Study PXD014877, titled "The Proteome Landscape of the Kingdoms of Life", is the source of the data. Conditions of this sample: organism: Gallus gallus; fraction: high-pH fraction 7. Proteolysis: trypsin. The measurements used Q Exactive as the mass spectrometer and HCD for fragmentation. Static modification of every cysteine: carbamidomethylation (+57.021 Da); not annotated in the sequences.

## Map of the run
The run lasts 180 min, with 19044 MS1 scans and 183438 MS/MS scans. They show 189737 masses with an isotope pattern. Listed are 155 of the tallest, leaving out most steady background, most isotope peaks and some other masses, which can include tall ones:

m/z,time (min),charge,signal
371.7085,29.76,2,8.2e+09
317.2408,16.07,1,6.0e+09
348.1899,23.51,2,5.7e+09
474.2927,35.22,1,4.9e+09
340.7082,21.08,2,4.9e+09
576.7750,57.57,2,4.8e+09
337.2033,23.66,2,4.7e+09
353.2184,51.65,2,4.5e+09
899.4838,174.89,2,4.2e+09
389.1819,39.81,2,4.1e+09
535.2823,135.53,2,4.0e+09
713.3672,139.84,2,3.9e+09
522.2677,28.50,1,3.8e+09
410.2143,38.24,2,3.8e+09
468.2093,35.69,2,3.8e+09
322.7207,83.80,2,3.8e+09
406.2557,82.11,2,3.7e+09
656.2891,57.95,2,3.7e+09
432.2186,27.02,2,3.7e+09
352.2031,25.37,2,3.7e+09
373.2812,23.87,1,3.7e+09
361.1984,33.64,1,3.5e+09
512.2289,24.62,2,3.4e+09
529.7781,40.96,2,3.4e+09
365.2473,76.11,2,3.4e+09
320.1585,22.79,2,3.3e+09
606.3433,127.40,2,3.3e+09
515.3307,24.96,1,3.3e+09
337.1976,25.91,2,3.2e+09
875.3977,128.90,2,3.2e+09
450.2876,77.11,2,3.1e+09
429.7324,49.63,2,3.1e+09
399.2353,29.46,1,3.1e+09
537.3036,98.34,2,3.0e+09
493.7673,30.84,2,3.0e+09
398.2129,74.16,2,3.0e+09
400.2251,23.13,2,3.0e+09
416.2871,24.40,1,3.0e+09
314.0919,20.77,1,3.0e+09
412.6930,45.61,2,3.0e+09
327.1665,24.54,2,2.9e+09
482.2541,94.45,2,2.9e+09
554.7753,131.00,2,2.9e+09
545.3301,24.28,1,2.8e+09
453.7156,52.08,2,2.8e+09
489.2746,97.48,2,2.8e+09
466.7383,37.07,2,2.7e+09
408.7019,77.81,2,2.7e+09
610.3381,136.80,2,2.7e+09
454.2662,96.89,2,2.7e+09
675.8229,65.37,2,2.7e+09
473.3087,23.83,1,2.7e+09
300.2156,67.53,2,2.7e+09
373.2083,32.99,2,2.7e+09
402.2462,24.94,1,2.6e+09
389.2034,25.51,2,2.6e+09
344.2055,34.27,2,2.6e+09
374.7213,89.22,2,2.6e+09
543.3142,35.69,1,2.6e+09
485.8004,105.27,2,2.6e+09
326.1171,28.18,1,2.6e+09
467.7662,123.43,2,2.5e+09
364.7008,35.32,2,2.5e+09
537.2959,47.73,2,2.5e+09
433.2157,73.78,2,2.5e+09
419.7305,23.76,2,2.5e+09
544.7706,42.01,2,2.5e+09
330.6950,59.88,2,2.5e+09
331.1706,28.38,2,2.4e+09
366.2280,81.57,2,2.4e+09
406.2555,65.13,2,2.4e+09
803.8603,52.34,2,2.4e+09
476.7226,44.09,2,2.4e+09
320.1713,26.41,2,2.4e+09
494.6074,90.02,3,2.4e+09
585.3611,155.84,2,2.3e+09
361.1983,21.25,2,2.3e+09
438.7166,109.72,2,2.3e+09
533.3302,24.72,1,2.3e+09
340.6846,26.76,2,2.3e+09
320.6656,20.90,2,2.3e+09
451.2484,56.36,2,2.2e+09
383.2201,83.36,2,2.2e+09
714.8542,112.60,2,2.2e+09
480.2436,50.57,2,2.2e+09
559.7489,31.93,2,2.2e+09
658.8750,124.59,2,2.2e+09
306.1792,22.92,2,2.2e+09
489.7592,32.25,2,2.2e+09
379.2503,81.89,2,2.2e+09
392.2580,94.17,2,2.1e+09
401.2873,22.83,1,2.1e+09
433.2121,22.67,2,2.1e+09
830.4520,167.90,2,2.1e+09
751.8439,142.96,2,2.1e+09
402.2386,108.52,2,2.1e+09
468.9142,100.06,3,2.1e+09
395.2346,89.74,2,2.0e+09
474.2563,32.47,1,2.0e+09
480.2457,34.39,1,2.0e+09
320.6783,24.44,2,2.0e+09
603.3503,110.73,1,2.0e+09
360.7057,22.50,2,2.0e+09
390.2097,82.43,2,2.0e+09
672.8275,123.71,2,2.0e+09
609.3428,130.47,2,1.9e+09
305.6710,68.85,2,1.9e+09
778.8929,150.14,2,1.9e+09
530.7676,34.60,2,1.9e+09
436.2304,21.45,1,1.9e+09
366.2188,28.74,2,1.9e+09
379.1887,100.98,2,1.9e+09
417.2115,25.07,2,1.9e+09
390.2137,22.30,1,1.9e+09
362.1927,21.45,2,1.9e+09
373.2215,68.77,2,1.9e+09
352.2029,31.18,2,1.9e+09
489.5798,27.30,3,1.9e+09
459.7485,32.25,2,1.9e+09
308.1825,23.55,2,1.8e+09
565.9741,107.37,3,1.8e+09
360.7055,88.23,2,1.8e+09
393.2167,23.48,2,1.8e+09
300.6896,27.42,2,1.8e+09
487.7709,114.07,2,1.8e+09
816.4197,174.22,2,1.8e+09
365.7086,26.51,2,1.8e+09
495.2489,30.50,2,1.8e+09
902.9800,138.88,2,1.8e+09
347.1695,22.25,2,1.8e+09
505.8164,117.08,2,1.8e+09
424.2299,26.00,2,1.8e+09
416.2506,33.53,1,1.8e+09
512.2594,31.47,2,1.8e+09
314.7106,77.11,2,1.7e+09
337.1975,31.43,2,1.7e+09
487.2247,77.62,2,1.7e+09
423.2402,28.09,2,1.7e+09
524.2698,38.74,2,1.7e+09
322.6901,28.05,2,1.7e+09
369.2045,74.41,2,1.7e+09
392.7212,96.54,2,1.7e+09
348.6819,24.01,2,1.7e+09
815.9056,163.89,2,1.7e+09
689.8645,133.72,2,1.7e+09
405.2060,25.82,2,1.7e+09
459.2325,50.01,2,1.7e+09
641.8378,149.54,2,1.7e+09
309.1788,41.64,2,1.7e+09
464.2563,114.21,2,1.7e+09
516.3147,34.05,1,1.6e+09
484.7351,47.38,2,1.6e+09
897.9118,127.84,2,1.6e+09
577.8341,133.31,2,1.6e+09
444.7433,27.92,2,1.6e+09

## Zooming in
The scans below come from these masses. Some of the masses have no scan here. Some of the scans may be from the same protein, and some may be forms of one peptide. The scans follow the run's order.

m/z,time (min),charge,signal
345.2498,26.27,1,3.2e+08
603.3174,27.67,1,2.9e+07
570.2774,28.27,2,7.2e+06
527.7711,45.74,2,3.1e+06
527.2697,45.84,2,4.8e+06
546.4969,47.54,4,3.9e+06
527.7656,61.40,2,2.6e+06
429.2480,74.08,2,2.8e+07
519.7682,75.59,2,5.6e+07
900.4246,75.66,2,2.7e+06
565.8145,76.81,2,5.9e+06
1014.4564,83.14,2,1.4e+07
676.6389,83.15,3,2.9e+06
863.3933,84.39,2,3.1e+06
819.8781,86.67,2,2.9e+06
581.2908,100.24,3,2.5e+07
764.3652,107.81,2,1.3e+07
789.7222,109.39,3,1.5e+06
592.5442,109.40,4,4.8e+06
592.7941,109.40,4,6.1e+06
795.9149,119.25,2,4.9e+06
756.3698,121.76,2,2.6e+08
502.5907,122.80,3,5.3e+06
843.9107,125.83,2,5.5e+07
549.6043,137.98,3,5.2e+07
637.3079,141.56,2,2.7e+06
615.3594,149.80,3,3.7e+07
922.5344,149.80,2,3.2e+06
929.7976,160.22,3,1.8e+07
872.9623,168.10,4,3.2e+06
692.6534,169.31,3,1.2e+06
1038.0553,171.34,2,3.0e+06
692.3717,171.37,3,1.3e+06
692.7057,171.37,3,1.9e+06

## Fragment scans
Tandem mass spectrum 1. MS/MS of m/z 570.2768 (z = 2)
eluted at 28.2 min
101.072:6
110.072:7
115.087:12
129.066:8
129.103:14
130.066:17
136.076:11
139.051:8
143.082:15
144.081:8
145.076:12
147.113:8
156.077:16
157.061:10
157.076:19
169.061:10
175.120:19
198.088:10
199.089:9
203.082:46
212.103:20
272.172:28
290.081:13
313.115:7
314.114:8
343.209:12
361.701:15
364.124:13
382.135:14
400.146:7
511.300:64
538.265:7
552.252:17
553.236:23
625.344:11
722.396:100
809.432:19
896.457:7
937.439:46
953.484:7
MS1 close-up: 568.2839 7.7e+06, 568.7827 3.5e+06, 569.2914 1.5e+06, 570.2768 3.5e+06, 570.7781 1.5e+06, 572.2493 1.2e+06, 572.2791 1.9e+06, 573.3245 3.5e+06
Peak labels:
* 115.087 = int(AA-CO)
* 143.082 = int(AA)
* 169.061 = b(2)-H2O
* 175.120 = y(1)
* 212.103 = int(PN)
* 272.172 = y(2)
* 313.115 = b(4)-H2O
* 343.209 = y(3)
* 361.701 = y(7)++
* 400.146 = b(5)-H2O
* 511.300 = y(5)
* 625.344 = y(6)
* 722.396 = y(7)
* 809.432 = y(8)
* 896.457 = y(9)
* 953.484 = y(10)
Possible identities:
1. EGGSSPNPAAPR: 0.99

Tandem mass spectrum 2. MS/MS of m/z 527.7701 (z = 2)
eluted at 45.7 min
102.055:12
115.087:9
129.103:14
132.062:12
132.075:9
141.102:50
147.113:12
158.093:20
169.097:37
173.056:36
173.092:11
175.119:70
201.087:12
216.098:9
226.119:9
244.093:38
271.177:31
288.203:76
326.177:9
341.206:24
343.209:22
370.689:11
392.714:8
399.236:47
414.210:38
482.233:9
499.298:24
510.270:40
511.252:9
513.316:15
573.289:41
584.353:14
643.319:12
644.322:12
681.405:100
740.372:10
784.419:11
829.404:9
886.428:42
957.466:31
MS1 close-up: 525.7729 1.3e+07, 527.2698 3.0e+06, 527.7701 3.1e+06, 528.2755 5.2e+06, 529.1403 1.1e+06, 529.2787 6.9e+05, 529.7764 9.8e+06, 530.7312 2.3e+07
Peak labels:
* 102.055 = imm(E)
* 158.093 = y(1)-NH3
* 173.056 = b(2)
* 175.119 = y(1)
* 216.098 = a(3)
* 244.093 = b(3)
* 341.206 = y(7)++
* 343.209 = y(3)
* 513.316 = y(5)
* 584.353 = y(6)
* 681.405 = y(7)
Possible identities:
1. DGAEPAAVPAR with an M+1 precursor: 0.99

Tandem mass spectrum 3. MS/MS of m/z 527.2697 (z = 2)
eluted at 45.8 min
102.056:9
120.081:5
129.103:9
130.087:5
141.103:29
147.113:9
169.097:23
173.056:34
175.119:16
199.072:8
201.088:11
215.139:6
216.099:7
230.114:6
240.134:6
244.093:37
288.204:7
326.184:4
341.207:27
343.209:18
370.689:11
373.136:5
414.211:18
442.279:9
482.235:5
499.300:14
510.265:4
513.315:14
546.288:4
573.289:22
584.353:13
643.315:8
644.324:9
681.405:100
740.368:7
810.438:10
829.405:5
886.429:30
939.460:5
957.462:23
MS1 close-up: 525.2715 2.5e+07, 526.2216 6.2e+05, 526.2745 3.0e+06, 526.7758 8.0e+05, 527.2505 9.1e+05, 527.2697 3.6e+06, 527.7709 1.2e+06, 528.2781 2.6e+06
Peak labels:
* 102.056 = imm(E)
* 141.103 = int(PA-CO)
* 169.097 = int(PA)
* 173.056 = b(2)
* 175.119 = y(1)
* 201.088 = int(AE)
* 216.099 = a(3)
* 240.134 = int(PAA)
* 244.093 = b(3)
* 326.184 = y(3)-NH3
* 341.207 = y(7)++
* 343.209 = y(3)
* 373.136 = b(4)
* 442.279 = y(4)
* 513.315 = y(5)
* 584.353 = y(6)
* 681.405 = y(7)
Possible identities:
1. DGAEPAAVPAR: 0.99

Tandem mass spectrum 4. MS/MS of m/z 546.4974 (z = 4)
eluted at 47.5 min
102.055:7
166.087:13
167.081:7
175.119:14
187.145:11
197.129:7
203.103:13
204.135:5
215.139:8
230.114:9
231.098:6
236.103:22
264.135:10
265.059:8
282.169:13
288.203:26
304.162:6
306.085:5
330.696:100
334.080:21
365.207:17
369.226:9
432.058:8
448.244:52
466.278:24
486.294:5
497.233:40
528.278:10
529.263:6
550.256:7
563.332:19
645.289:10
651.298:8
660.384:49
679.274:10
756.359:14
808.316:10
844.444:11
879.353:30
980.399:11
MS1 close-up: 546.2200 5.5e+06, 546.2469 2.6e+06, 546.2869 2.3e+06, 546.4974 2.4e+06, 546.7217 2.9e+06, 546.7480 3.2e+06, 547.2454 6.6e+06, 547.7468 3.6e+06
Peak labels:
* 102.055 = imm(E)
* 175.119 = y(1)
* 203.103 = a(2)
* 231.098 = b(2)
* 304.162 = y(2)
* 550.256 = y(15)+++
* 651.298 = y(18)+++
* 756.359 = y(14)++
Possible identities:
1. TEESSHGGDADRLPAEEPER with an M+1 precursor: 0.55

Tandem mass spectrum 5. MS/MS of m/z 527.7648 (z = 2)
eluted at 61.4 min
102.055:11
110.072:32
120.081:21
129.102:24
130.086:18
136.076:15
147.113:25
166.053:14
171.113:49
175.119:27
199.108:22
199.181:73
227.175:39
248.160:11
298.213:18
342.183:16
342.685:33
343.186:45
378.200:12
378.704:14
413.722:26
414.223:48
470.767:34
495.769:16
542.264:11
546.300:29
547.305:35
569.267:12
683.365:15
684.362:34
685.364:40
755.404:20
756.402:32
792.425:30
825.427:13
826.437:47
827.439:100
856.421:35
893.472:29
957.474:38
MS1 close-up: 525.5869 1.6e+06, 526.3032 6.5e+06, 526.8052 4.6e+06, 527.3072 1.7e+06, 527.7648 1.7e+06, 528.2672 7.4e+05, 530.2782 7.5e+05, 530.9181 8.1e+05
Peak labels:
* 120.081 = imm(F)
* 129.102 = y(1)-H2O
* 130.086 = y(1)-NH3
* 147.113 = y(1)
* 171.113 = a(2)
* 199.108 = b(2)
* 248.160 = y(2)
* 378.200 = y(3)-NH3
* 495.769 = precursor-CH4SO++
* 542.264 = y(4)
* 792.425 = y(7)-CH4SO
* 856.421 = y(7)
* 893.472 = y(8)-CH4SO
* 957.474 = y(8)
Possible identities:
1. PTNSIM(ox)FTK: 0.99

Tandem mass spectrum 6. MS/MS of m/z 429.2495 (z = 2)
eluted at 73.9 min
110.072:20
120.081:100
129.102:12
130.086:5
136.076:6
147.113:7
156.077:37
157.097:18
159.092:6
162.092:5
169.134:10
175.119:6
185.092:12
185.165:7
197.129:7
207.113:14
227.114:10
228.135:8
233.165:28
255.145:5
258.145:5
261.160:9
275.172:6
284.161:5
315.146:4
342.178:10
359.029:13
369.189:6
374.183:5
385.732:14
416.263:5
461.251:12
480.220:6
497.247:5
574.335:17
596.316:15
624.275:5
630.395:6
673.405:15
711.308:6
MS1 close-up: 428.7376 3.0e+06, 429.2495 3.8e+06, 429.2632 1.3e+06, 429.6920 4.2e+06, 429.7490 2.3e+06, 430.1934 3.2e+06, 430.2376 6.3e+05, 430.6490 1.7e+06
Peak labels:
* 129.102 = y(1)-H2O
* 130.086 = y(1)-NH3
* 147.113 = y(1)
* 157.097 = a(2)
* 159.092 = imm(W)
* 185.092 = b(2)
* 258.145 = y(2)-NH3
* 275.172 = y(2)
* 284.161 = b(3)
* 385.732 = y(6)++
* 461.251 = y(3)
* 574.335 = y(4)
* 673.405 = y(5)
Possible identities:
1. SPVLWQK: 0.99

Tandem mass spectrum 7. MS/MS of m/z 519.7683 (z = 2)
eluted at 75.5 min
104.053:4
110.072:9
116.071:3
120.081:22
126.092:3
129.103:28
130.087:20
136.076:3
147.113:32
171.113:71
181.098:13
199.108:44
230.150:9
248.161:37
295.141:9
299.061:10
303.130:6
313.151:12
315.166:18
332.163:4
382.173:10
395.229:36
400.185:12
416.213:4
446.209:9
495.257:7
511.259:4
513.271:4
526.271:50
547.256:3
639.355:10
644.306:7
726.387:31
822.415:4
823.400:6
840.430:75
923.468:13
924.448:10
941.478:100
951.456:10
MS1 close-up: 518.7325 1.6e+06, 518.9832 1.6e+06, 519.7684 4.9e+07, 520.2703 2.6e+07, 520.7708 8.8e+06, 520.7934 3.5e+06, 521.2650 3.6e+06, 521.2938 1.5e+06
Compared with scan 5, this peptide measures about 15.99 Da lighter. Recurring here: scan 5's b(2), y(1) and y(2). Moved by the same mass: scan 5's y(4) to 526.271, y(7) to 840.430, y(8) to 941.478.
Peak labels:
* 104.053 = imm(M)
* 120.081 = imm(F)
* 129.103 = y(1)-H2O
* 130.087 = y(1)-NH3
* 147.113 = y(1)
* 171.113 = a(2)
* 181.098 = b(2)-H2O
* 199.108 = b(2)
* 230.150 = y(2)-H2O
* 248.161 = y(2)
* 295.141 = b(3)-H2O
* 303.130 = int(TNS)
* 313.151 = b(3)
* 315.166 = int(NSI)
* 332.163 = int(SIM)
* 382.173 = b(4)-H2O
* 395.229 = y(3)
* 400.185 = b(4)
* 416.213 = int(TNSI)
* 446.209 = int(NSIM)
* 495.257 = b(5)-H2O
* 511.259 = precursor-NH3++
* 513.271 = b(5)
* 526.271 = y(4)
* 639.355 = y(5)
* 644.306 = b(6)
* 726.387 = y(6)
* 822.415 = y(7)-H2O
* 823.400 = y(7)-NH3
* 840.430 = y(7)
* 923.468 = y(8)-H2O
* 924.448 = y(8)-NH3
* 941.478 = y(8)
Possible identities:
1. PTNSIMFTK: 0.99

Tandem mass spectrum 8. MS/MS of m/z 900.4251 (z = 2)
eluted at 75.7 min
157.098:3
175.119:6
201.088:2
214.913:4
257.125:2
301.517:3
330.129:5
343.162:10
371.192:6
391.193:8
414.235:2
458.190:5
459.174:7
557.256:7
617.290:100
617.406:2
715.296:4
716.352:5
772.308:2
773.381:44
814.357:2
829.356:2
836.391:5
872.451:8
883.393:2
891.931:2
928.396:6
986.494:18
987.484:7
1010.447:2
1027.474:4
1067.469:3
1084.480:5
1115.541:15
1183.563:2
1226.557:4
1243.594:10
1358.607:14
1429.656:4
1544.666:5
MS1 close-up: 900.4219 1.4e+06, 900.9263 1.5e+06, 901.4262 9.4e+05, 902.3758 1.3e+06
Peak labels:
* 157.098 = b(2)
* 175.119 = y(1)
* 343.162 = int(ENV)
* 371.192 = b(4)
* 391.193 = y(3)
* 557.256 = b(6)
* 617.290 = y(5)
* 716.352 = y(6)
* 773.381 = y(7)
* 814.357 = b(8)
* 872.451 = y(8)
* 928.396 = b(9)
* 986.494 = y(9)
* 1010.447 = b(10)-NH3
* 1027.474 = b(10)
* 1067.469 = b(11)-NH3
* 1084.480 = b(11)
* 1115.541 = y(10)
* 1183.563 = b(12)
* 1226.557 = y(11)-NH3
* 1243.594 = y(11)
* 1358.607 = y(12)
* 1429.656 = y(13)
* 1544.666 = y(14)
Possible identities:
1. VGVDADQENVGVPESER: 0.99

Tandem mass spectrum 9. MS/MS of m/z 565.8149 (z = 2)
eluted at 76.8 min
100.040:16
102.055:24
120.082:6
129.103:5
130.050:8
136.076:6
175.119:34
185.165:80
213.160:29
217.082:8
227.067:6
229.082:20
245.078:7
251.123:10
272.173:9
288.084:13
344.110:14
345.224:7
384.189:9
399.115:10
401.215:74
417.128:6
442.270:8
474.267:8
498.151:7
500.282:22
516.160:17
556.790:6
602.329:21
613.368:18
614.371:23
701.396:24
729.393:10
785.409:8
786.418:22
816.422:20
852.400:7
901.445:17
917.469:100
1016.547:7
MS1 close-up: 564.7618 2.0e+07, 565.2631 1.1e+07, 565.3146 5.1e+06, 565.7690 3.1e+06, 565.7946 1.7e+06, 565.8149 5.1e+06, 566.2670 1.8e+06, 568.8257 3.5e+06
Peak labels:
* 102.055 = imm(E)
* 175.119 = y(1)
* 185.165 = a(2)
* 213.160 = b(2)
* 217.082 = int(TD)
* 345.224 = y(3)
* 474.267 = y(4)
* 602.329 = y(5)
* 701.396 = y(6)
* 785.409 = b(7)
* 786.418 = b(7) isotope
* 816.422 = y(7)
* 917.469 = y(8)
* 1016.547 = y(9)
Possible identities:
1. LVTDVQEAVR with an M+1 precursor: 0.99

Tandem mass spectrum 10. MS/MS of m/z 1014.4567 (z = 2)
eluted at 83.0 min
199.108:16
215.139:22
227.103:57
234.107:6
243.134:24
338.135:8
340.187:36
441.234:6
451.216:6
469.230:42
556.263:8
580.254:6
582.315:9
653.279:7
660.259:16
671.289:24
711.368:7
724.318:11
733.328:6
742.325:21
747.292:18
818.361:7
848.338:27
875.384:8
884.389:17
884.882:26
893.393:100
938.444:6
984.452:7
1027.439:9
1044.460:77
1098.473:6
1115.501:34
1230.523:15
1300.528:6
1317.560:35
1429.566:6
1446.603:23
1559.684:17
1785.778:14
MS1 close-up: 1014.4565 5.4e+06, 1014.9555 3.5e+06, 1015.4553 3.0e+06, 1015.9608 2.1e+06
Peak labels:
* 199.108 = int(EP-CO)
* 215.139 = a(2)
* 227.103 = int(EP)
* 234.107 = y(2)
* 243.134 = b(2)
* 340.187 = b(3)
* 441.234 = a(4)
* 451.216 = b(4)-H2O
* 469.230 = b(4)
* 556.263 = int(PELES)
* 582.315 = b(5)
* 660.259 = y(6)
* 671.289 = int(PELESD)
* 747.292 = y(7)
* 848.338 = y(8)
* 884.389 = y(17)-H2O++
* 884.882 = y(17)-NH3++
* 893.393 = y(17)++
* 984.452 = b(9)
* 1027.439 = y(10)-NH3
* 1044.460 = y(10)
* 1098.473 = y(11)-NH3
* 1115.501 = y(11)
* 1230.523 = y(12)
* 1300.528 = y(13)-NH3
* 1317.560 = y(13)
* 1429.566 = y(14)-NH3
* 1446.603 = y(14)
* 1559.684 = y(15)
* 1785.778 = y(17)
Possible identities:
1. IEPELESDAPVTSHDSSTN: 0.99

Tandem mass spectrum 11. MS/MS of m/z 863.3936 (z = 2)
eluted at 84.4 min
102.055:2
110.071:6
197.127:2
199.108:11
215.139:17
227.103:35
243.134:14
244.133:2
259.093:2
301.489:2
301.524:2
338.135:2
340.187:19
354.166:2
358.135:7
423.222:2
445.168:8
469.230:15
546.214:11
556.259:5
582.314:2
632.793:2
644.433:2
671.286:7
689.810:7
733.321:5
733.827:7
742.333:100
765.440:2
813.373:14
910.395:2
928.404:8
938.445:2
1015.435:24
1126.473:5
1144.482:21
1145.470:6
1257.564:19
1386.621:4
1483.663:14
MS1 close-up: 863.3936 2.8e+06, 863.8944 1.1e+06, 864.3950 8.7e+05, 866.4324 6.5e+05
Compared with scan 10, this peptide measures about 302.13 Da lighter. The peaks in common include that scan's b(2), b(3), b(4) and b(5). Moved by the same mass: that scan's y(6) to 358.135 (y(3) here), y(7) to 445.168 (y(4) here), y(8) to 546.214 (y(5) here), y(10) to 742.333 (y(7) here), y(11) to 813.373 (y(8) here).
Peak labels:
* 102.055 = imm(E)
* 110.071 = imm(H)
* 197.127 = int(PV)
* 199.108 = int(EP-CO)
* 215.139 = a(2)
* 227.103 = int(EP)
* 243.134 = b(2)
* 340.187 = b(3)
* 358.135 = y(3)
* 445.168 = y(4)
* 469.230 = b(4)
* 546.214 = y(5)
* 556.259 = int(PELES)
* 582.314 = b(5)
* 671.286 = int(PELESD)
* 733.321 = y(14)-H2O++
* 733.827 = y(14)-H2O++ isotope
* 742.333 = y(7)
* 813.373 = y(8)
* 910.395 = y(9)-H2O
* 928.404 = y(9)
* 1015.435 = y(10)
* 1126.473 = y(11)-H2O
* 1144.482 = y(11)
* 1257.564 = y(12)
* 1386.621 = y(13)
* 1483.663 = y(14)
Possible identities:
1. IEPELESDAPVTSHDS: 0.99

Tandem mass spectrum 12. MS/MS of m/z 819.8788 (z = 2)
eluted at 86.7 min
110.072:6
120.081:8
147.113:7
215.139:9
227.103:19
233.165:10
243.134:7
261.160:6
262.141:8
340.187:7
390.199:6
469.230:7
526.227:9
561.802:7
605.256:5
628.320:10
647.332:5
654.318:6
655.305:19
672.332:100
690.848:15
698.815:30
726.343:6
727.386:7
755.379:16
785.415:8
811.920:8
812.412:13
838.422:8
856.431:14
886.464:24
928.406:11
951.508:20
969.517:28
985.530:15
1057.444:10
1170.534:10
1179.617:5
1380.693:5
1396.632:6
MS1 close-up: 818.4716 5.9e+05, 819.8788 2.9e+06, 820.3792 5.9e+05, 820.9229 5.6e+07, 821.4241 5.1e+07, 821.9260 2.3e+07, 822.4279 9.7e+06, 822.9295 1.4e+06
Compared with scan 11, this peptide measures about 87.03 Da lighter. Shared peaks include that scan's b(2), b(3) and b(4). Shifted by that mass: that scan's y(7) to 655.305 (y(6) here), y(8) to 726.343 (y(7) here), y(10) to 928.406 (y(9) here), y(11) to 1057.444 (y(10) here), y(12) to 1170.534 (y(11) here).
Peak labels:
* 110.072 = imm(H)
* 215.139 = a(2)
* 243.134 = b(2)
* 340.187 = b(3)
* 469.230 = b(4)
* 655.305 = y(6)
* 698.815 = y(13)++
* 726.343 = y(7)
* 928.406 = y(9)
* 1057.444 = y(10)
* 1170.534 = y(11)
* 1396.632 = y(13)
Possible identities:
1. IEPELESDAPVTSHD: 0.99

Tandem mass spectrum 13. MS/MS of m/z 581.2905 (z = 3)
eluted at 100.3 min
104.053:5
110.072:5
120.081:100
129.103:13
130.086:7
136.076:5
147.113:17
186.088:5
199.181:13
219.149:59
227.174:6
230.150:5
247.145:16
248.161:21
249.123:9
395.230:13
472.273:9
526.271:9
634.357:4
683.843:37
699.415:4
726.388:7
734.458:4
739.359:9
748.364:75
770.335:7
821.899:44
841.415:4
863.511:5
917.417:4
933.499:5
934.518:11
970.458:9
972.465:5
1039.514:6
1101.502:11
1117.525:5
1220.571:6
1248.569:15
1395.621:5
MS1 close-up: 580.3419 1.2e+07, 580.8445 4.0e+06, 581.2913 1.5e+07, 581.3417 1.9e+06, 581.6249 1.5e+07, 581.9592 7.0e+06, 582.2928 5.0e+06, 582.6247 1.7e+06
Relative to scan 7, the neutral mass is about 703.33 Da heavier. Recurring here: that scan's y(1), y(2), y(3), y(4) and y(6).
Peak labels:
* 104.053 = imm(M)
* 120.081 = imm(F)
* 129.103 = y(1)-H2O
* 130.086 = y(1)-NH3
* 147.113 = y(1)
* 219.149 = a(2)
* 230.150 = y(2)-H2O
* 247.145 = b(2)
* 248.161 = y(2)
* 249.123 = int(FT)
* 395.230 = y(3)
* 526.271 = y(4)
* 683.843 = y(12)++
* 726.388 = y(6)
* 739.359 = y(13)-H2O++
* 748.364 = y(13)++
* 821.899 = y(14)++
* 841.415 = y(7)
* 1039.514 = y(9)
Possible identities:
1. VFEGNRPTN(deam)SIMFTK: 0.98

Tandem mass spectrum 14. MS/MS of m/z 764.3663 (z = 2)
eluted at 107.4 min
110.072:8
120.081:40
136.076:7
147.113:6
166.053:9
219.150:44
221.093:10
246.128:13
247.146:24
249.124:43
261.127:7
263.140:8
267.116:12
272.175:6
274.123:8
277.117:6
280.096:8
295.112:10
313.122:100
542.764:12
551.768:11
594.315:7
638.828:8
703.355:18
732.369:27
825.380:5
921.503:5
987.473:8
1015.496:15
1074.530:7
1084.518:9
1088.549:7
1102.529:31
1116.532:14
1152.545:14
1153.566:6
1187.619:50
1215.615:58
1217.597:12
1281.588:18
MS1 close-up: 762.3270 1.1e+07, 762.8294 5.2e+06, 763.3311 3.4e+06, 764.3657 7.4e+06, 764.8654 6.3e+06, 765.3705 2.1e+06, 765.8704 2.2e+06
Peak labels:
* 120.081 = imm(F)
* 219.150 = a(2)
* 247.146 = b(2)
* 249.124 = y(2)-CH4SO
* 261.127 = int(IM(ox))
* 277.117 = int(FE)
* 295.112 = y(2)-H2O
* 313.122 = y(2)
* 542.764 = b(10)-H2O++
* 551.768 = b(10)++
* 703.355 = b(6)
* 732.369 = precursor-CH4SO++
* 825.380 = y(7)
* 1015.496 = b(9)
* 1074.530 = a(10)
* 1084.518 = b(10)-H2O
* 1088.549 = y(10)-CH4SO
* 1102.529 = b(10)
* 1152.545 = y(10)
* 1187.619 = a(11)
* 1215.615 = b(11)
* 1217.597 = y(11)-CH4SO
* 1281.588 = y(11)
Possible identities:
1. VFEGNRPTNSIM(ox)F: 0.99

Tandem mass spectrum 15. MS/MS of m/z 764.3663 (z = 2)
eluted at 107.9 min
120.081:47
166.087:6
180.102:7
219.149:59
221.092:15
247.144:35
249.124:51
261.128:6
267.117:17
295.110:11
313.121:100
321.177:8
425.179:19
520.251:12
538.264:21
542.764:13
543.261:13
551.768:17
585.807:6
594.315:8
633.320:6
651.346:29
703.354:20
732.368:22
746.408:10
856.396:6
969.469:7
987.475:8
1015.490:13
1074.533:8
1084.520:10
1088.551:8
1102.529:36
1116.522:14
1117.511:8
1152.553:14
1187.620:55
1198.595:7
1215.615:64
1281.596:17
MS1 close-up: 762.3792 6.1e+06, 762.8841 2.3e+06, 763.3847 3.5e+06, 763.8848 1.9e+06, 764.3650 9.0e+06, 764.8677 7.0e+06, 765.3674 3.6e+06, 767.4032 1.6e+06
Same precursor as scan 14. Recurring here: scan 14's b(6), b(9), b(10), b(10)++, b(11), y(2), y(10) and y(11).
Peak labels:
* 120.081 = imm(F)
* 166.087 = y(1)
* 219.149 = a(2)
* 247.144 = b(2)
* 249.124 = y(2)-CH4SO
* 261.128 = int(IM(ox))
* 295.110 = y(2)-H2O
* 313.121 = y(2)
* 542.764 = b(10)-H2O++
* 543.261 = b(10)-NH3++
* 551.768 = b(10)++
* 703.354 = b(6)
* 732.368 = precursor-CH4SO++
* 1015.490 = b(9)
* 1074.533 = a(10)
* 1084.520 = b(10)-H2O
* 1088.551 = y(10)-CH4SO
* 1102.529 = b(10)
* 1152.553 = y(10)
* 1187.620 = a(11)
* 1198.595 = b(11)-NH3
* 1215.615 = b(11)
* 1281.596 = y(11)
Possible identities:
1. VFEGNRPTNSIM(ox)F: 0.99

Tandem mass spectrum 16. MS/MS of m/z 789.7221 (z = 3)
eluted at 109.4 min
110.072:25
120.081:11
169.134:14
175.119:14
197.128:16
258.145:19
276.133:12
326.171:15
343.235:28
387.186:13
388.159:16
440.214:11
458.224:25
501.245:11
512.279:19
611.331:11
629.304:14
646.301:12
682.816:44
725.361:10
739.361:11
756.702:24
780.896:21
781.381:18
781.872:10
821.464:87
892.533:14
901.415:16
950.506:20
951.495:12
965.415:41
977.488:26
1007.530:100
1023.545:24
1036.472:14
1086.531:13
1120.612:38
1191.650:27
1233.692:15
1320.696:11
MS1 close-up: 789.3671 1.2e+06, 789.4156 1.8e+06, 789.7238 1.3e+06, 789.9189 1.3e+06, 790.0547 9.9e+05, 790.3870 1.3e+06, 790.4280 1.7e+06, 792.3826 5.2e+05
Peak labels:
* 110.072 = imm(H)
* 120.081 = imm(F)
* 169.134 = a(2)
* 175.119 = y(1)
* 197.128 = b(2)
* 646.301 = b(11)++
* 756.702 = y(20)+++
* 780.896 = b(14)++
* 977.488 = y(9)
* 1036.472 = y(18)++
Possible identities:
1. VPVQETEHSFHVGLQLCSSGR: 0.90

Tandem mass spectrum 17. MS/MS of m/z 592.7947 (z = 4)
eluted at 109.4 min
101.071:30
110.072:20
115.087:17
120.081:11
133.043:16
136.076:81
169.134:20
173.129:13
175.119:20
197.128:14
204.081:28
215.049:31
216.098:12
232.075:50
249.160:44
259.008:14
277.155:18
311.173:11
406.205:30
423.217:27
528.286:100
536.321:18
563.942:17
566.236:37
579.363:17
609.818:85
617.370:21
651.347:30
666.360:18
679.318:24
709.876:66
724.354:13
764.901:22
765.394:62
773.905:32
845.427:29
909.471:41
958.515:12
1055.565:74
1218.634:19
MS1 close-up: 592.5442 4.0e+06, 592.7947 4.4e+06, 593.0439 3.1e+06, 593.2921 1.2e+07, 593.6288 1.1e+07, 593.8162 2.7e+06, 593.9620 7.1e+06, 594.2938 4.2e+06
Peak labels:
* 101.071 = imm(Q)
* 110.072 = imm(H)
* 120.081 = imm(F)
* 133.043 = imm(C(cam))
* 169.134 = a(2)
* 175.119 = y(1)
* 197.128 = b(2)
* 406.205 = y(4)
* 566.236 = y(5)
* 679.318 = y(6)
* 724.354 = b(13)++
Possible identities:
1. VPVQETEHSFHVGLQLCSSGR with an M+1 precursor: 0.90

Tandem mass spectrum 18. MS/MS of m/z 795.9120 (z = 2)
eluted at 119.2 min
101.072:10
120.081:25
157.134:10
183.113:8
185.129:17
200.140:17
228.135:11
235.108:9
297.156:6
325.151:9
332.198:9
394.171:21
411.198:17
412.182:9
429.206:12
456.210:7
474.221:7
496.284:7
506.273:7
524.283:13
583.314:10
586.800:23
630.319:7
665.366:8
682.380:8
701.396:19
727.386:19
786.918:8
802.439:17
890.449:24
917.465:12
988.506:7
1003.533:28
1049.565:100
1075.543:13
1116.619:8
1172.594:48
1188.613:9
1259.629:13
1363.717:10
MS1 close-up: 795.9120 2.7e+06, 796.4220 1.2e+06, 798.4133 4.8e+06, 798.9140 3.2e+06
Peak labels:
* 456.210 = b(5)-H2O
* 474.221 = b(5)
* 682.380 = b(7)-H2O
* 727.386 = y(8)
* 890.449 = y(9)
* 1003.533 = y(10)
* 1116.619 = y(11)
Possible identities:
1. GTSDLILYGAGGNVPR with an M+1 precursor: 0.85

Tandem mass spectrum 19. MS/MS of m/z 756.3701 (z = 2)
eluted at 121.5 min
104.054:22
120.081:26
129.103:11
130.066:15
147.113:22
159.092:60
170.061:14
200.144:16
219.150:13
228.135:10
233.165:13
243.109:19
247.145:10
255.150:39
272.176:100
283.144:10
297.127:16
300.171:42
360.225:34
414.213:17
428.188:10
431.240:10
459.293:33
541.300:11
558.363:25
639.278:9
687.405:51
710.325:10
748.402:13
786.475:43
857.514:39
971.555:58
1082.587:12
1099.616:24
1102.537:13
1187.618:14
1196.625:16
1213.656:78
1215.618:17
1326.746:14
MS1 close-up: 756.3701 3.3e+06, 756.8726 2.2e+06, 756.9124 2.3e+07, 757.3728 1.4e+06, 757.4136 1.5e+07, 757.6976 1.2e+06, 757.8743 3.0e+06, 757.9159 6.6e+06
Peak labels:
* 104.054 = imm(M)
* 120.081 = imm(F)
* 219.150 = a(2)
* 247.145 = b(2)
* 297.127 = y(2)
* 1102.537 = b(10)
* 1187.618 = a(11)
* 1215.618 = b(11)
Possible identities:
1. VFEGNRPTNSIMF: 0.30

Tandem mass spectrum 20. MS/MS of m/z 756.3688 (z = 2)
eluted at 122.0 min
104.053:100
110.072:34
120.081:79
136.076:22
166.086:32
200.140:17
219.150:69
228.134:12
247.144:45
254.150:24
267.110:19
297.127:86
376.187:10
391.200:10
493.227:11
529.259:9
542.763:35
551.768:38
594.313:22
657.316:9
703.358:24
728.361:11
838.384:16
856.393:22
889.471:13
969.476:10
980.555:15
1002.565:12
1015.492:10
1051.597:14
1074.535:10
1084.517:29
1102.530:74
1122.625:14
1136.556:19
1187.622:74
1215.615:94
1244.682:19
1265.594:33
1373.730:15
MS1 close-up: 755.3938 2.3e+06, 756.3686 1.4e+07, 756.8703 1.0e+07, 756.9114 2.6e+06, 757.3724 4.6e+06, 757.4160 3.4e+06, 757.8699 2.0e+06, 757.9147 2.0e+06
Against scan 14, this peptide measures about 16.00 Da lighter. Recurring here: scan 14's b(2), b(6), b(9), b(10), b(10)++ and b(11). Moved by the same mass: that scan's y(2) to 297.127, y(10) to 1136.556, y(11) to 1265.594.
Peak labels:
* 104.053 = imm(M)
* 120.081 = imm(F)
* 166.086 = y(1)
* 219.150 = a(2)
* 247.144 = b(2)
* 297.127 = y(2)
* 376.187 = b(3)
* 542.763 = b(10)-H2O++
* 551.768 = b(10)++
* 703.358 = b(6)
* 1015.492 = b(9)
* 1074.535 = a(10)
* 1084.517 = b(10)-H2O
* 1102.530 = b(10)
* 1136.556 = y(10)
* 1187.622 = a(11)
* 1215.615 = b(11)
* 1265.594 = y(11)
Possible identities:
1. VFEGNRPTNSIMF: 0.99

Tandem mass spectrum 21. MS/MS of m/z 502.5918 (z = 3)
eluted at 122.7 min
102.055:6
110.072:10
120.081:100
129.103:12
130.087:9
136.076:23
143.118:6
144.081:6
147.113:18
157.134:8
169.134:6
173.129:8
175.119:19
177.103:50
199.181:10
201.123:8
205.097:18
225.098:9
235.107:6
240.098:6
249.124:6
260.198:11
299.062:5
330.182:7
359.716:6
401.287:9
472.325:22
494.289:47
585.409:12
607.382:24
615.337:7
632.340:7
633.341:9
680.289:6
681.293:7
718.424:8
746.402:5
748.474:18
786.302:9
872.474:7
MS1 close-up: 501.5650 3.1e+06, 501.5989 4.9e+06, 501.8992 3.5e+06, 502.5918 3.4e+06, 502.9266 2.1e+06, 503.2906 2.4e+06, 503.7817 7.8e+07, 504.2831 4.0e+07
Peak labels:
* 110.072 = imm(H)
* 120.081 = imm(F)
* 129.103 = y(1)-H2O
* 130.087 = y(1)-NH3
* 147.113 = y(1)
* 173.129 = int(IS-CO)
* 201.123 = int(IS)
* 225.098 = b(2)
* 235.107 = int(SF)
* 260.198 = y(2)
* 607.382 = y(5)
* 786.302 = b(8)
Possible identities:
1. SHDSSTNGLISFIK: 0.90

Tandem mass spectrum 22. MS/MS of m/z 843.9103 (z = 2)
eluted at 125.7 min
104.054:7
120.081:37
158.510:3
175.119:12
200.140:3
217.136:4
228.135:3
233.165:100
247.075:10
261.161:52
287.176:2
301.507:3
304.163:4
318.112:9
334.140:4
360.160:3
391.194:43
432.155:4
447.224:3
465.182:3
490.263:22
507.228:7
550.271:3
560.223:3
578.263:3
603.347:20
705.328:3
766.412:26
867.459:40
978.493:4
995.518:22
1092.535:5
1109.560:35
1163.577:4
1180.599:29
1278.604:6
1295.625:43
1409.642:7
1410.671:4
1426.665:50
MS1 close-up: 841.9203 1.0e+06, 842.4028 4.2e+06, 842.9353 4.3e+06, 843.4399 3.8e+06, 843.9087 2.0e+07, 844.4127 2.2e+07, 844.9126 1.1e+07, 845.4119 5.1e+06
Peak labels:
* 104.054 = imm(M)
* 120.081 = imm(F)
* 175.119 = y(1)
* 233.165 = a(2)
* 247.075 = int(MD)
* 261.161 = b(2)
* 304.163 = y(2)
* 318.112 = int(MDA)
* 360.160 = int(IMD)
* 391.194 = y(3)
* 432.155 = int(MDAN)
* 490.263 = y(4)
* 507.228 = b(4)
* 550.271 = a(5)
* 578.263 = b(5)
* 603.347 = y(5)
* 705.328 = y(12)-NH3++
* 766.412 = y(6)
* 867.459 = y(7)
* 978.493 = y(8)-NH3
* 995.518 = y(8)
* 1092.535 = y(9)-NH3
* 1109.560 = y(9)
* 1163.577 = y(10)-NH3
* 1180.599 = y(10)
* 1295.625 = y(11)
* 1409.642 = y(12)-NH3
* 1426.665 = y(12)
Possible identities:
1. FIMDANQTYLVSER: 0.99

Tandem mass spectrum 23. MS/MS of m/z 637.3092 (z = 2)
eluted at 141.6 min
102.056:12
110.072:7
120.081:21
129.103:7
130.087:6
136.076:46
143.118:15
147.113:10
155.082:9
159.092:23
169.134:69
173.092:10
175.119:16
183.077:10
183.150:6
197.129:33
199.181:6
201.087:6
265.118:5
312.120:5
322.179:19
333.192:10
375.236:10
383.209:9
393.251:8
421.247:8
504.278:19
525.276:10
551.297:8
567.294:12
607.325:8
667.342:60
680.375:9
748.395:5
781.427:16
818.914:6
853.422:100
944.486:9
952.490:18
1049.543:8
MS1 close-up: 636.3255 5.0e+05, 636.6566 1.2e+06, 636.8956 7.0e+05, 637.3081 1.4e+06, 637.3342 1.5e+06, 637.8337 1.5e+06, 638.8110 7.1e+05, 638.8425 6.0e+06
Peak labels:
* 102.056 = a(1)
* 120.081 = imm(F)
* 129.103 = y(1)-H2O
* 130.087 = y(1)-NH3
* 136.076 = imm(Y)
* 147.113 = y(1)
* 159.092 = imm(W)
* 173.092 = a(2)
* 183.077 = b(2)-H2O
* 201.087 = b(2)
* 312.120 = b(3)-H2O
* 333.192 = y(2)
* 567.294 = y(4)
* 680.375 = y(5)
* 781.427 = y(6)
* 944.486 = y(7)
Possible identities:
1. EAEYTLSFWK: 0.99

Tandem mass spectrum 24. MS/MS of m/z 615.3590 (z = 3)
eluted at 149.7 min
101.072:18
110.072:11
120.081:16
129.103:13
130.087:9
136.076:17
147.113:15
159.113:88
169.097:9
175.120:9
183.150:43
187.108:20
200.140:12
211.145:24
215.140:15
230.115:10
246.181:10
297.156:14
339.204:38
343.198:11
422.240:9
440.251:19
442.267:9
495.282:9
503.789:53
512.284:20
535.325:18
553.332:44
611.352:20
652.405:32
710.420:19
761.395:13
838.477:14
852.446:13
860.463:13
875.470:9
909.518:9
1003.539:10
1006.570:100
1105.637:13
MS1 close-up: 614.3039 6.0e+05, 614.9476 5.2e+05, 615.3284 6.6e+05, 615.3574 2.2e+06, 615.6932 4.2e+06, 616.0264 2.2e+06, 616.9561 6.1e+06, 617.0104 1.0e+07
Peak labels:
* 101.072 = imm(Q)
* 110.072 = imm(H)
* 129.103 = y(1)-H2O
* 130.087 = y(1)-NH3
* 147.113 = y(1)
* 159.113 = a(2)
* 169.097 = b(2)-H2O
* 183.150 = int(PL-CO)
* 187.108 = b(2)
* 211.145 = int(PL)
* 215.140 = int(TL)
* 230.115 = int(QT)
* 246.181 = y(2)
* 297.156 = int(PAQ)
* 339.204 = int(PLQ)
* 343.198 = int(LQT)
* 440.251 = int(PLQT)
* 442.267 = int(QTLV)
* 503.789 = y(9)++
* 512.284 = y(4)
* 553.332 = int(PLQTL)
* 611.352 = y(5)
* 652.405 = int(PLQTLV)
* 710.420 = y(6)
* 838.477 = y(7)
* 909.518 = y(8)
* 1006.570 = y(9)
* 1105.637 = y(10)
Possible identities:
1. SVPLQTLVPAQVVHEVK: 0.99

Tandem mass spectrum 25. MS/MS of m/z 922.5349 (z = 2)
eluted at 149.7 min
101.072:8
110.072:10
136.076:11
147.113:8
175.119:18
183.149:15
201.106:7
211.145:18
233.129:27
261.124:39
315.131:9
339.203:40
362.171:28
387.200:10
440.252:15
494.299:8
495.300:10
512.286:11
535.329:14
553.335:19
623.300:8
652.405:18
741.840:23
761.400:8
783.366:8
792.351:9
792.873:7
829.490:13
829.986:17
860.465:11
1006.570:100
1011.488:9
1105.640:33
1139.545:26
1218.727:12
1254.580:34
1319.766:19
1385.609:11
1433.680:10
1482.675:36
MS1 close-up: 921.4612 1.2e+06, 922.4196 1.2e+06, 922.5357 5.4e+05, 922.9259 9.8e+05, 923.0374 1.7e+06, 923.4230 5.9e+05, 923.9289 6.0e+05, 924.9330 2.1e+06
The same neutral mass as scan 24, in a different charge state and at about the same time. Shared peaks include scan 24's y(1), y(4), y(9) and y(10).
Peak labels:
* 101.072 = imm(Q)
* 110.072 = imm(H)
* 147.113 = y(1)
* 339.203 = int(PLQ)
* 440.252 = int(PLQT)
* 512.286 = y(4)
* 553.335 = int(PLQTL)
* 652.405 = int(PLQTLV)
* 829.490 = y(15)++
* 829.986 = y(15)++ isotope
* 1006.570 = y(9)
* 1105.640 = y(10)
* 1218.727 = y(11)
* 1319.766 = y(12)
Possible identities:
1. SVPLQTLVPAQVVHEVK: 0.90

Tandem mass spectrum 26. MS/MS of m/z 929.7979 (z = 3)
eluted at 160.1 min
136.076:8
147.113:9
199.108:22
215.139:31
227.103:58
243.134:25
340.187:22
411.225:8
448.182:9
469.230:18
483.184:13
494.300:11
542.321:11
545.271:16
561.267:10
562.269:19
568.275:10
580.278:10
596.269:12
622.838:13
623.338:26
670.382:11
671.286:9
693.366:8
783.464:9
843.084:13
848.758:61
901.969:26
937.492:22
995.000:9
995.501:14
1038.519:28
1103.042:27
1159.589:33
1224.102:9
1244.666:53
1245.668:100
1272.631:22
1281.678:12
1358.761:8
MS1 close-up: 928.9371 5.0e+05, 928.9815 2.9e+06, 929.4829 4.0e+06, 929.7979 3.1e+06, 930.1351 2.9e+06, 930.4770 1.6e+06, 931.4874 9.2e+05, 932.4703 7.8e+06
Peak labels:
* 147.113 = y(1)
* 215.139 = a(2)
* 243.134 = b(2)
* 340.187 = b(3)
* 469.230 = b(4)
* 494.300 = y(4)
* 671.286 = int(PELESD)
* 848.758 = y(24)+++
* 901.969 = y(17)++
* 937.492 = y(18)++
* 995.000 = y(19)++
* 995.501 = y(19)++ isotope
* 1038.519 = y(20)++
* 1103.042 = y(21)++
* 1159.589 = y(22)++
* 1224.102 = y(23)++
* 1272.631 = y(24)++
* 1281.678 = y(12)
Possible identities:
1. IEPELESDAPVTSHDSSTNGLISFIK with an M+1 precursor: 0.90

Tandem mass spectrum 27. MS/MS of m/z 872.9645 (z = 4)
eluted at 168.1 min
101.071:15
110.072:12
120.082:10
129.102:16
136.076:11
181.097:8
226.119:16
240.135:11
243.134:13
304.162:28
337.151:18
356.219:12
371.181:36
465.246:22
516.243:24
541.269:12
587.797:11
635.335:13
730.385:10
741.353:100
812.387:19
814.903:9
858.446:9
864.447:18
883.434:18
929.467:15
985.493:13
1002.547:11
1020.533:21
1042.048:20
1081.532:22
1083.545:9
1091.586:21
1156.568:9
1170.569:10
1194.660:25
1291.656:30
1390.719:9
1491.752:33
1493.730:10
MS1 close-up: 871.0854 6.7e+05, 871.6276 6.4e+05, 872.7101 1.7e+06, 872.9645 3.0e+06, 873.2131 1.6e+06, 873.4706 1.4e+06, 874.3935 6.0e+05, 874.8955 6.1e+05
Peak labels:
* 101.071 = imm(Q)
* 110.072 = imm(H)
* 226.119 = int(PQ)
* 240.135 = int(AAP)
* 243.134 = int(LE)
* 304.162 = y(2)
* 337.151 = b(3)-H2O
* 371.181 = y(6)++
* 465.246 = b(4)-H2O
* 516.243 = y(4)
* 541.269 = y(10)++
* 587.797 = b(12)-H2O++
* 730.385 = b(7)-H2O
* 741.353 = y(6)
* 812.387 = y(7)
* 814.903 = y(15)++
* 858.446 = b(8)-H2O
* 883.434 = y(8)
* 1042.048 = y(19)++
* 1081.532 = y(10)
* 1091.586 = y(20)++
* 1194.660 = b(23)-H2O++
* 1491.752 = y(14)
Possible identities:
1. EPQKPPAQASGTLVLLDLHPALEPTAAPQPDER with an M+2 precursor: 0.90

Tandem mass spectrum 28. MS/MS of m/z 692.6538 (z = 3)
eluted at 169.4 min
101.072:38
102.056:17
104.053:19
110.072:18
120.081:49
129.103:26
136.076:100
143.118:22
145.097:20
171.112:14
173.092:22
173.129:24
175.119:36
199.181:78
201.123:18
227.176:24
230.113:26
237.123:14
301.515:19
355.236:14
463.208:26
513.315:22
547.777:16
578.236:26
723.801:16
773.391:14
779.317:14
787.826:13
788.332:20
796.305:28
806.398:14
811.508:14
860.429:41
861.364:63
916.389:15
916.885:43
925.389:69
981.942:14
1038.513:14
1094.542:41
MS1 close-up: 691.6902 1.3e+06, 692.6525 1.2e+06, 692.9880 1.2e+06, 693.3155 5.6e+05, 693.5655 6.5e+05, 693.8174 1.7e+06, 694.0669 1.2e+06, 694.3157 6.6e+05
Peak labels:
* 101.072 = imm(Q)
* 104.053 = imm(M)
* 120.081 = imm(F)
* 143.118 = int(GI-CO)
* 171.112 = int(GI)
* 175.119 = y(1)
* 199.181 = a(2)
* 227.176 = b(2)
* 355.236 = b(3)
* 463.208 = y(3)
* 578.236 = y(4)
* 723.801 = y(12)++
* 779.317 = y(13)-NH3++
* 787.826 = y(13)++
* 788.332 = y(13)++ isotope
* 796.305 = y(6)
* 861.364 = y(14)++
* 916.389 = y(15)-H2O++
* 916.885 = y(15)-NH3++
* 925.389 = y(15)++
* 981.942 = y(16)++
Possible identities:
1. LLQFQDLTGIESMDQCR with a sodium ion in place of a proton (+21.982 Da); the site is not settled: 0.85

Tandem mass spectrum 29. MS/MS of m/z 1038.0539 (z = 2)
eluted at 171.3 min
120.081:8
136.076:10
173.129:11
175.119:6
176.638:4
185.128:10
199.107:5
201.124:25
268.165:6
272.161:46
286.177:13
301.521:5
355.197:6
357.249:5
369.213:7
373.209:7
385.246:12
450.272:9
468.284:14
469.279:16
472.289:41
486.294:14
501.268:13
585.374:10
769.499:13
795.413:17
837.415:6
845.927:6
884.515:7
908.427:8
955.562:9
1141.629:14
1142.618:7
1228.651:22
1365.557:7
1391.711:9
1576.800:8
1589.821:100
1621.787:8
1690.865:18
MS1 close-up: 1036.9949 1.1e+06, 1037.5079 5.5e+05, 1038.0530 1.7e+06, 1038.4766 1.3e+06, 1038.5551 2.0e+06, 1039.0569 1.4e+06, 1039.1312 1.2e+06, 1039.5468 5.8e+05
Peak labels:
* 136.076 = imm(Y)
* 173.129 = a(2)
* 175.119 = y(1)
* 185.128 = int(AL)
* 199.107 = int(TP)
* 201.124 = b(2)
* 268.165 = int(ALT-H2O)
* 272.161 = b(3)
* 286.177 = int(ALT)
* 357.249 = a(4)
* 385.246 = b(4)
* 468.284 = b(5)-H2O
* 472.289 = y(4)
* 486.294 = b(5)
* 585.374 = y(5)
* 769.499 = y(7)
* 795.413 = y(15)++
* 837.415 = y(16)-NH3++
* 884.515 = y(8)
* 955.562 = y(9)
* 1141.629 = y(11)
* 1228.651 = y(12)
* 1391.711 = y(13)
* 1589.821 = y(15)
* 1690.865 = y(16)
Possible identities:
1. TVALTPTYSGEADALLPSLR: 0.99

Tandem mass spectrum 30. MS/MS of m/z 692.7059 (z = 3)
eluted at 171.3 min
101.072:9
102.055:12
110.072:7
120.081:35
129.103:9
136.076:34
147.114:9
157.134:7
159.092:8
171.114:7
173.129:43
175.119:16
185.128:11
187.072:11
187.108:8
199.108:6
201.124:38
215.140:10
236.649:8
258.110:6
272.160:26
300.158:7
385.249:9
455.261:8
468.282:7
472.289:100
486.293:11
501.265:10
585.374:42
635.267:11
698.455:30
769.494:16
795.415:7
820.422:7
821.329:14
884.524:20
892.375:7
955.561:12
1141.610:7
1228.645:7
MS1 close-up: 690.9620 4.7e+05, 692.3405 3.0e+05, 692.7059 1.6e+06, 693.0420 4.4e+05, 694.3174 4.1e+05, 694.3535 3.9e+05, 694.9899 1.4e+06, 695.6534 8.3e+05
Peak labels:
* 102.055 = imm(E)
* 136.076 = imm(Y)
* 157.134 = int(AL-CO)
* 171.114 = int(VA)
* 173.129 = a(2)
* 175.119 = y(1)
* 185.128 = int(AL)
* 187.072 = int(GE)
* 199.108 = int(TP)
* 201.124 = b(2)
* 215.140 = int(LT)
* 236.649 = y(4)++
* 258.110 = int(GEA)
* 272.160 = b(3)
* 300.158 = int(TPT)
* 385.249 = b(4)
* 455.261 = y(4)-NH3
* 468.282 = b(5)-H2O
* 472.289 = y(4)
* 486.293 = b(5)
* 585.374 = y(5)
* 635.267 = int(PTYSGE)
* 698.455 = y(6)
* 769.494 = y(7)
* 795.415 = y(15)++
* 884.524 = y(8)
* 955.561 = y(9)
* 1141.610 = y(11)
* 1228.645 = y(12)
Possible identities:
1. TVALTPTYSGEADALLPSLR with an M+1 precursor: 0.99

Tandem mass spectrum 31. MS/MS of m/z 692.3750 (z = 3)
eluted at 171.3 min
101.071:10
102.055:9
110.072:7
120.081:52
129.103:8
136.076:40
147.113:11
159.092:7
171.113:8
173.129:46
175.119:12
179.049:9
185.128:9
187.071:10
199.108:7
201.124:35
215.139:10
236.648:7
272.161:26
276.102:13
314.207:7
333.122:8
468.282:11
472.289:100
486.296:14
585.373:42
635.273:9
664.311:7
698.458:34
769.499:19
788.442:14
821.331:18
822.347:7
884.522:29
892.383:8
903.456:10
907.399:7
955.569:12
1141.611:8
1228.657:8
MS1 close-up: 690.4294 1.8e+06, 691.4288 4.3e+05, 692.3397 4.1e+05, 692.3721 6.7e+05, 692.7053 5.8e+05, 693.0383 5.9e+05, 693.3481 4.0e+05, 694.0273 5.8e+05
The same neutral mass as scan 29, at another charge and at about the same time. The peaks in common include that scan's b(3), b(5), y(1), y(4), y(5), y(7), y(8) and y(12).
Peak labels:
* 102.055 = imm(E)
* 136.076 = imm(Y)
* 171.113 = int(VA)
* 173.129 = a(2)
* 175.119 = y(1)
* 185.128 = int(AL)
* 187.071 = int(GE)
* 199.108 = int(TP)
* 201.124 = b(2)
* 215.139 = int(LT)
* 236.648 = y(4)++
* 272.161 = b(3)
* 468.282 = b(5)-H2O
* 472.289 = y(4)
* 486.296 = b(5)
* 585.373 = y(5)
* 635.273 = int(PTYSGE)
* 698.458 = y(6)
* 769.499 = y(7)
* 884.522 = y(8)
* 1228.657 = y(12)
Possible identities:
1. TVALTPTYSGEADALLPSLR: 0.99

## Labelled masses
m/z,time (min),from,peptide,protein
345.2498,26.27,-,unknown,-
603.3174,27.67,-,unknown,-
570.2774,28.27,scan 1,EGGSSPNPAAPR,SMTN
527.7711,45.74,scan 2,DGAEPAAVPAR with an M+1 precursor,SMTN
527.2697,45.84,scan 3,DGAEPAAVPAR,SMTN
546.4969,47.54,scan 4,TEESSHGGDADRLPAEEPER with an M+1 precursor (uncertain),"SMTN, if the peptide is right"
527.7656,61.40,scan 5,PTNSIM(ox)FTK,Glucose-6-phosphate isomerase (Q5ZMU3)
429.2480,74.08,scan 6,SPVLWQK,PSAP
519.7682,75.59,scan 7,PTNSIMFTK,Glucose-6-phosphate isomerase (Q5ZMU3)
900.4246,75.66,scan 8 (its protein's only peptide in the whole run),VGVDADQENVGVPESER,SLC9A6 (rests on one peptide)
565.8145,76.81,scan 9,LVTDVQEAVR with an M+1 precursor,PSAP
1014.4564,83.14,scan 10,IEPELESDAPVTSHDSSTN,Glucose-6-phosphate isomerase (Q5ZMU3)
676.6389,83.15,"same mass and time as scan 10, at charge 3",IEPELESDAPVTSHDSSTN,Glucose-6-phosphate isomerase (Q5ZMU3)
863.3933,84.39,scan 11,IEPELESDAPVTSHDS,Glucose-6-phosphate isomerase (Q5ZMU3)
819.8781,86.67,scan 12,IEPELESDAPVTSHD,Glucose-6-phosphate isomerase (Q5ZMU3)
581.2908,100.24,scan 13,VFEGNRPTN(deam)SIMFTK,Glucose-6-phosphate isomerase (Q5ZMU3)
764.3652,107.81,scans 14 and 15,VFEGNRPTNSIM(ox)F,Glucose-6-phosphate isomerase (Q5ZMU3)
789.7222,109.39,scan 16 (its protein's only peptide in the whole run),VPVQETEHSFHVGLQLCSSGR,FBXO9 (rests on one peptide)
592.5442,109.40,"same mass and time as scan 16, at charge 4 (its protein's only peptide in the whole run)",VPVQETEHSFHVGLQLCSSGR,FBXO9 (rests on one peptide)
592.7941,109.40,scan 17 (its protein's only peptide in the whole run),VPVQETEHSFHVGLQLCSSGR with an M+1 precursor,FBXO9 (rests on one peptide)
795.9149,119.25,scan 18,GTSDLILYGAGGNVPR with an M+1 precursor,ALS2
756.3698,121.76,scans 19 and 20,VFEGNRPTNSIMF,Glucose-6-phosphate isomerase (Q5ZMU3)
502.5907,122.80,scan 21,SHDSSTNGLISFIK,Glucose-6-phosphate isomerase (Q5ZMU3)
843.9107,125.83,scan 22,FIMDANQTYLVSER,FAF2
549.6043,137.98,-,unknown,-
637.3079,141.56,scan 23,EAEYTLSFWK,ALS2
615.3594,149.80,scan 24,SVPLQTLVPAQVVHEVK,PSAP
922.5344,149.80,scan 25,SVPLQTLVPAQVVHEVK,PSAP
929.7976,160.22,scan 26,IEPELESDAPVTSHDSSTNGLISFIK with an M+1 precursor,Glucose-6-phosphate isomerase (Q5ZMU3)
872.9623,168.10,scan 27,EPQKPPAQASGTLVLLDLHPALEPTAAPQPDER with an M+2 precursor,SMTN
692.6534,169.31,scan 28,LLQFQDLTGIESMDQCR + a sodium ion in place of a proton (+21.982 Da) (site open),FAF2
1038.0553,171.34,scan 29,TVALTPTYSGEADALLPSLR,ALS2
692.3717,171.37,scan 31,TVALTPTYSGEADALLPSLR,ALS2
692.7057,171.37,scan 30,TVALTPTYSGEADALLPSLR with an M+1 precursor,ALS2

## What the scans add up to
- Scans 1, 2, 3 and 27: 3 peptides of Smoothelin (SMTN, A0A8V0ZU10). These scans cover residues 142-152, 255-287 and 804-815 of its 946 residues. Scan 4 may belong here too.
- Scans 5, 7, 10, 11, 12, 13, 14, 15, 20, 21 and 26: 8 peptides of Glucose-6-phosphate isomerase (RCJMB04_1c14, Q5ZMU3). These scans cover residues 466-480 and 524-549 of its 553 residues. Scan 19 may belong here too.
- Scans 6, 9, 24 and 25: 3 peptides of Prosaposin (PSAP, O13035). These scans cover residues 18-24, 203-212 and 278-294 of its 518 residues.
- Scans 18, 23, 29, 30 and 31: 3 peptides of Alsin Rho guanine nucleotide exchange factor ALS2 (ALS2, A0A8V1A5Z0). These scans cover residues 501-520, 880-889 and 1002-1017 of its 1649 residues.
- Scans 22 and 28: 2 peptides of FAS-associated factor 2 (FAF2, Q96CS3, Homo sapiens). These scans cover residues 17-33 and 264-277 of its 445 residues.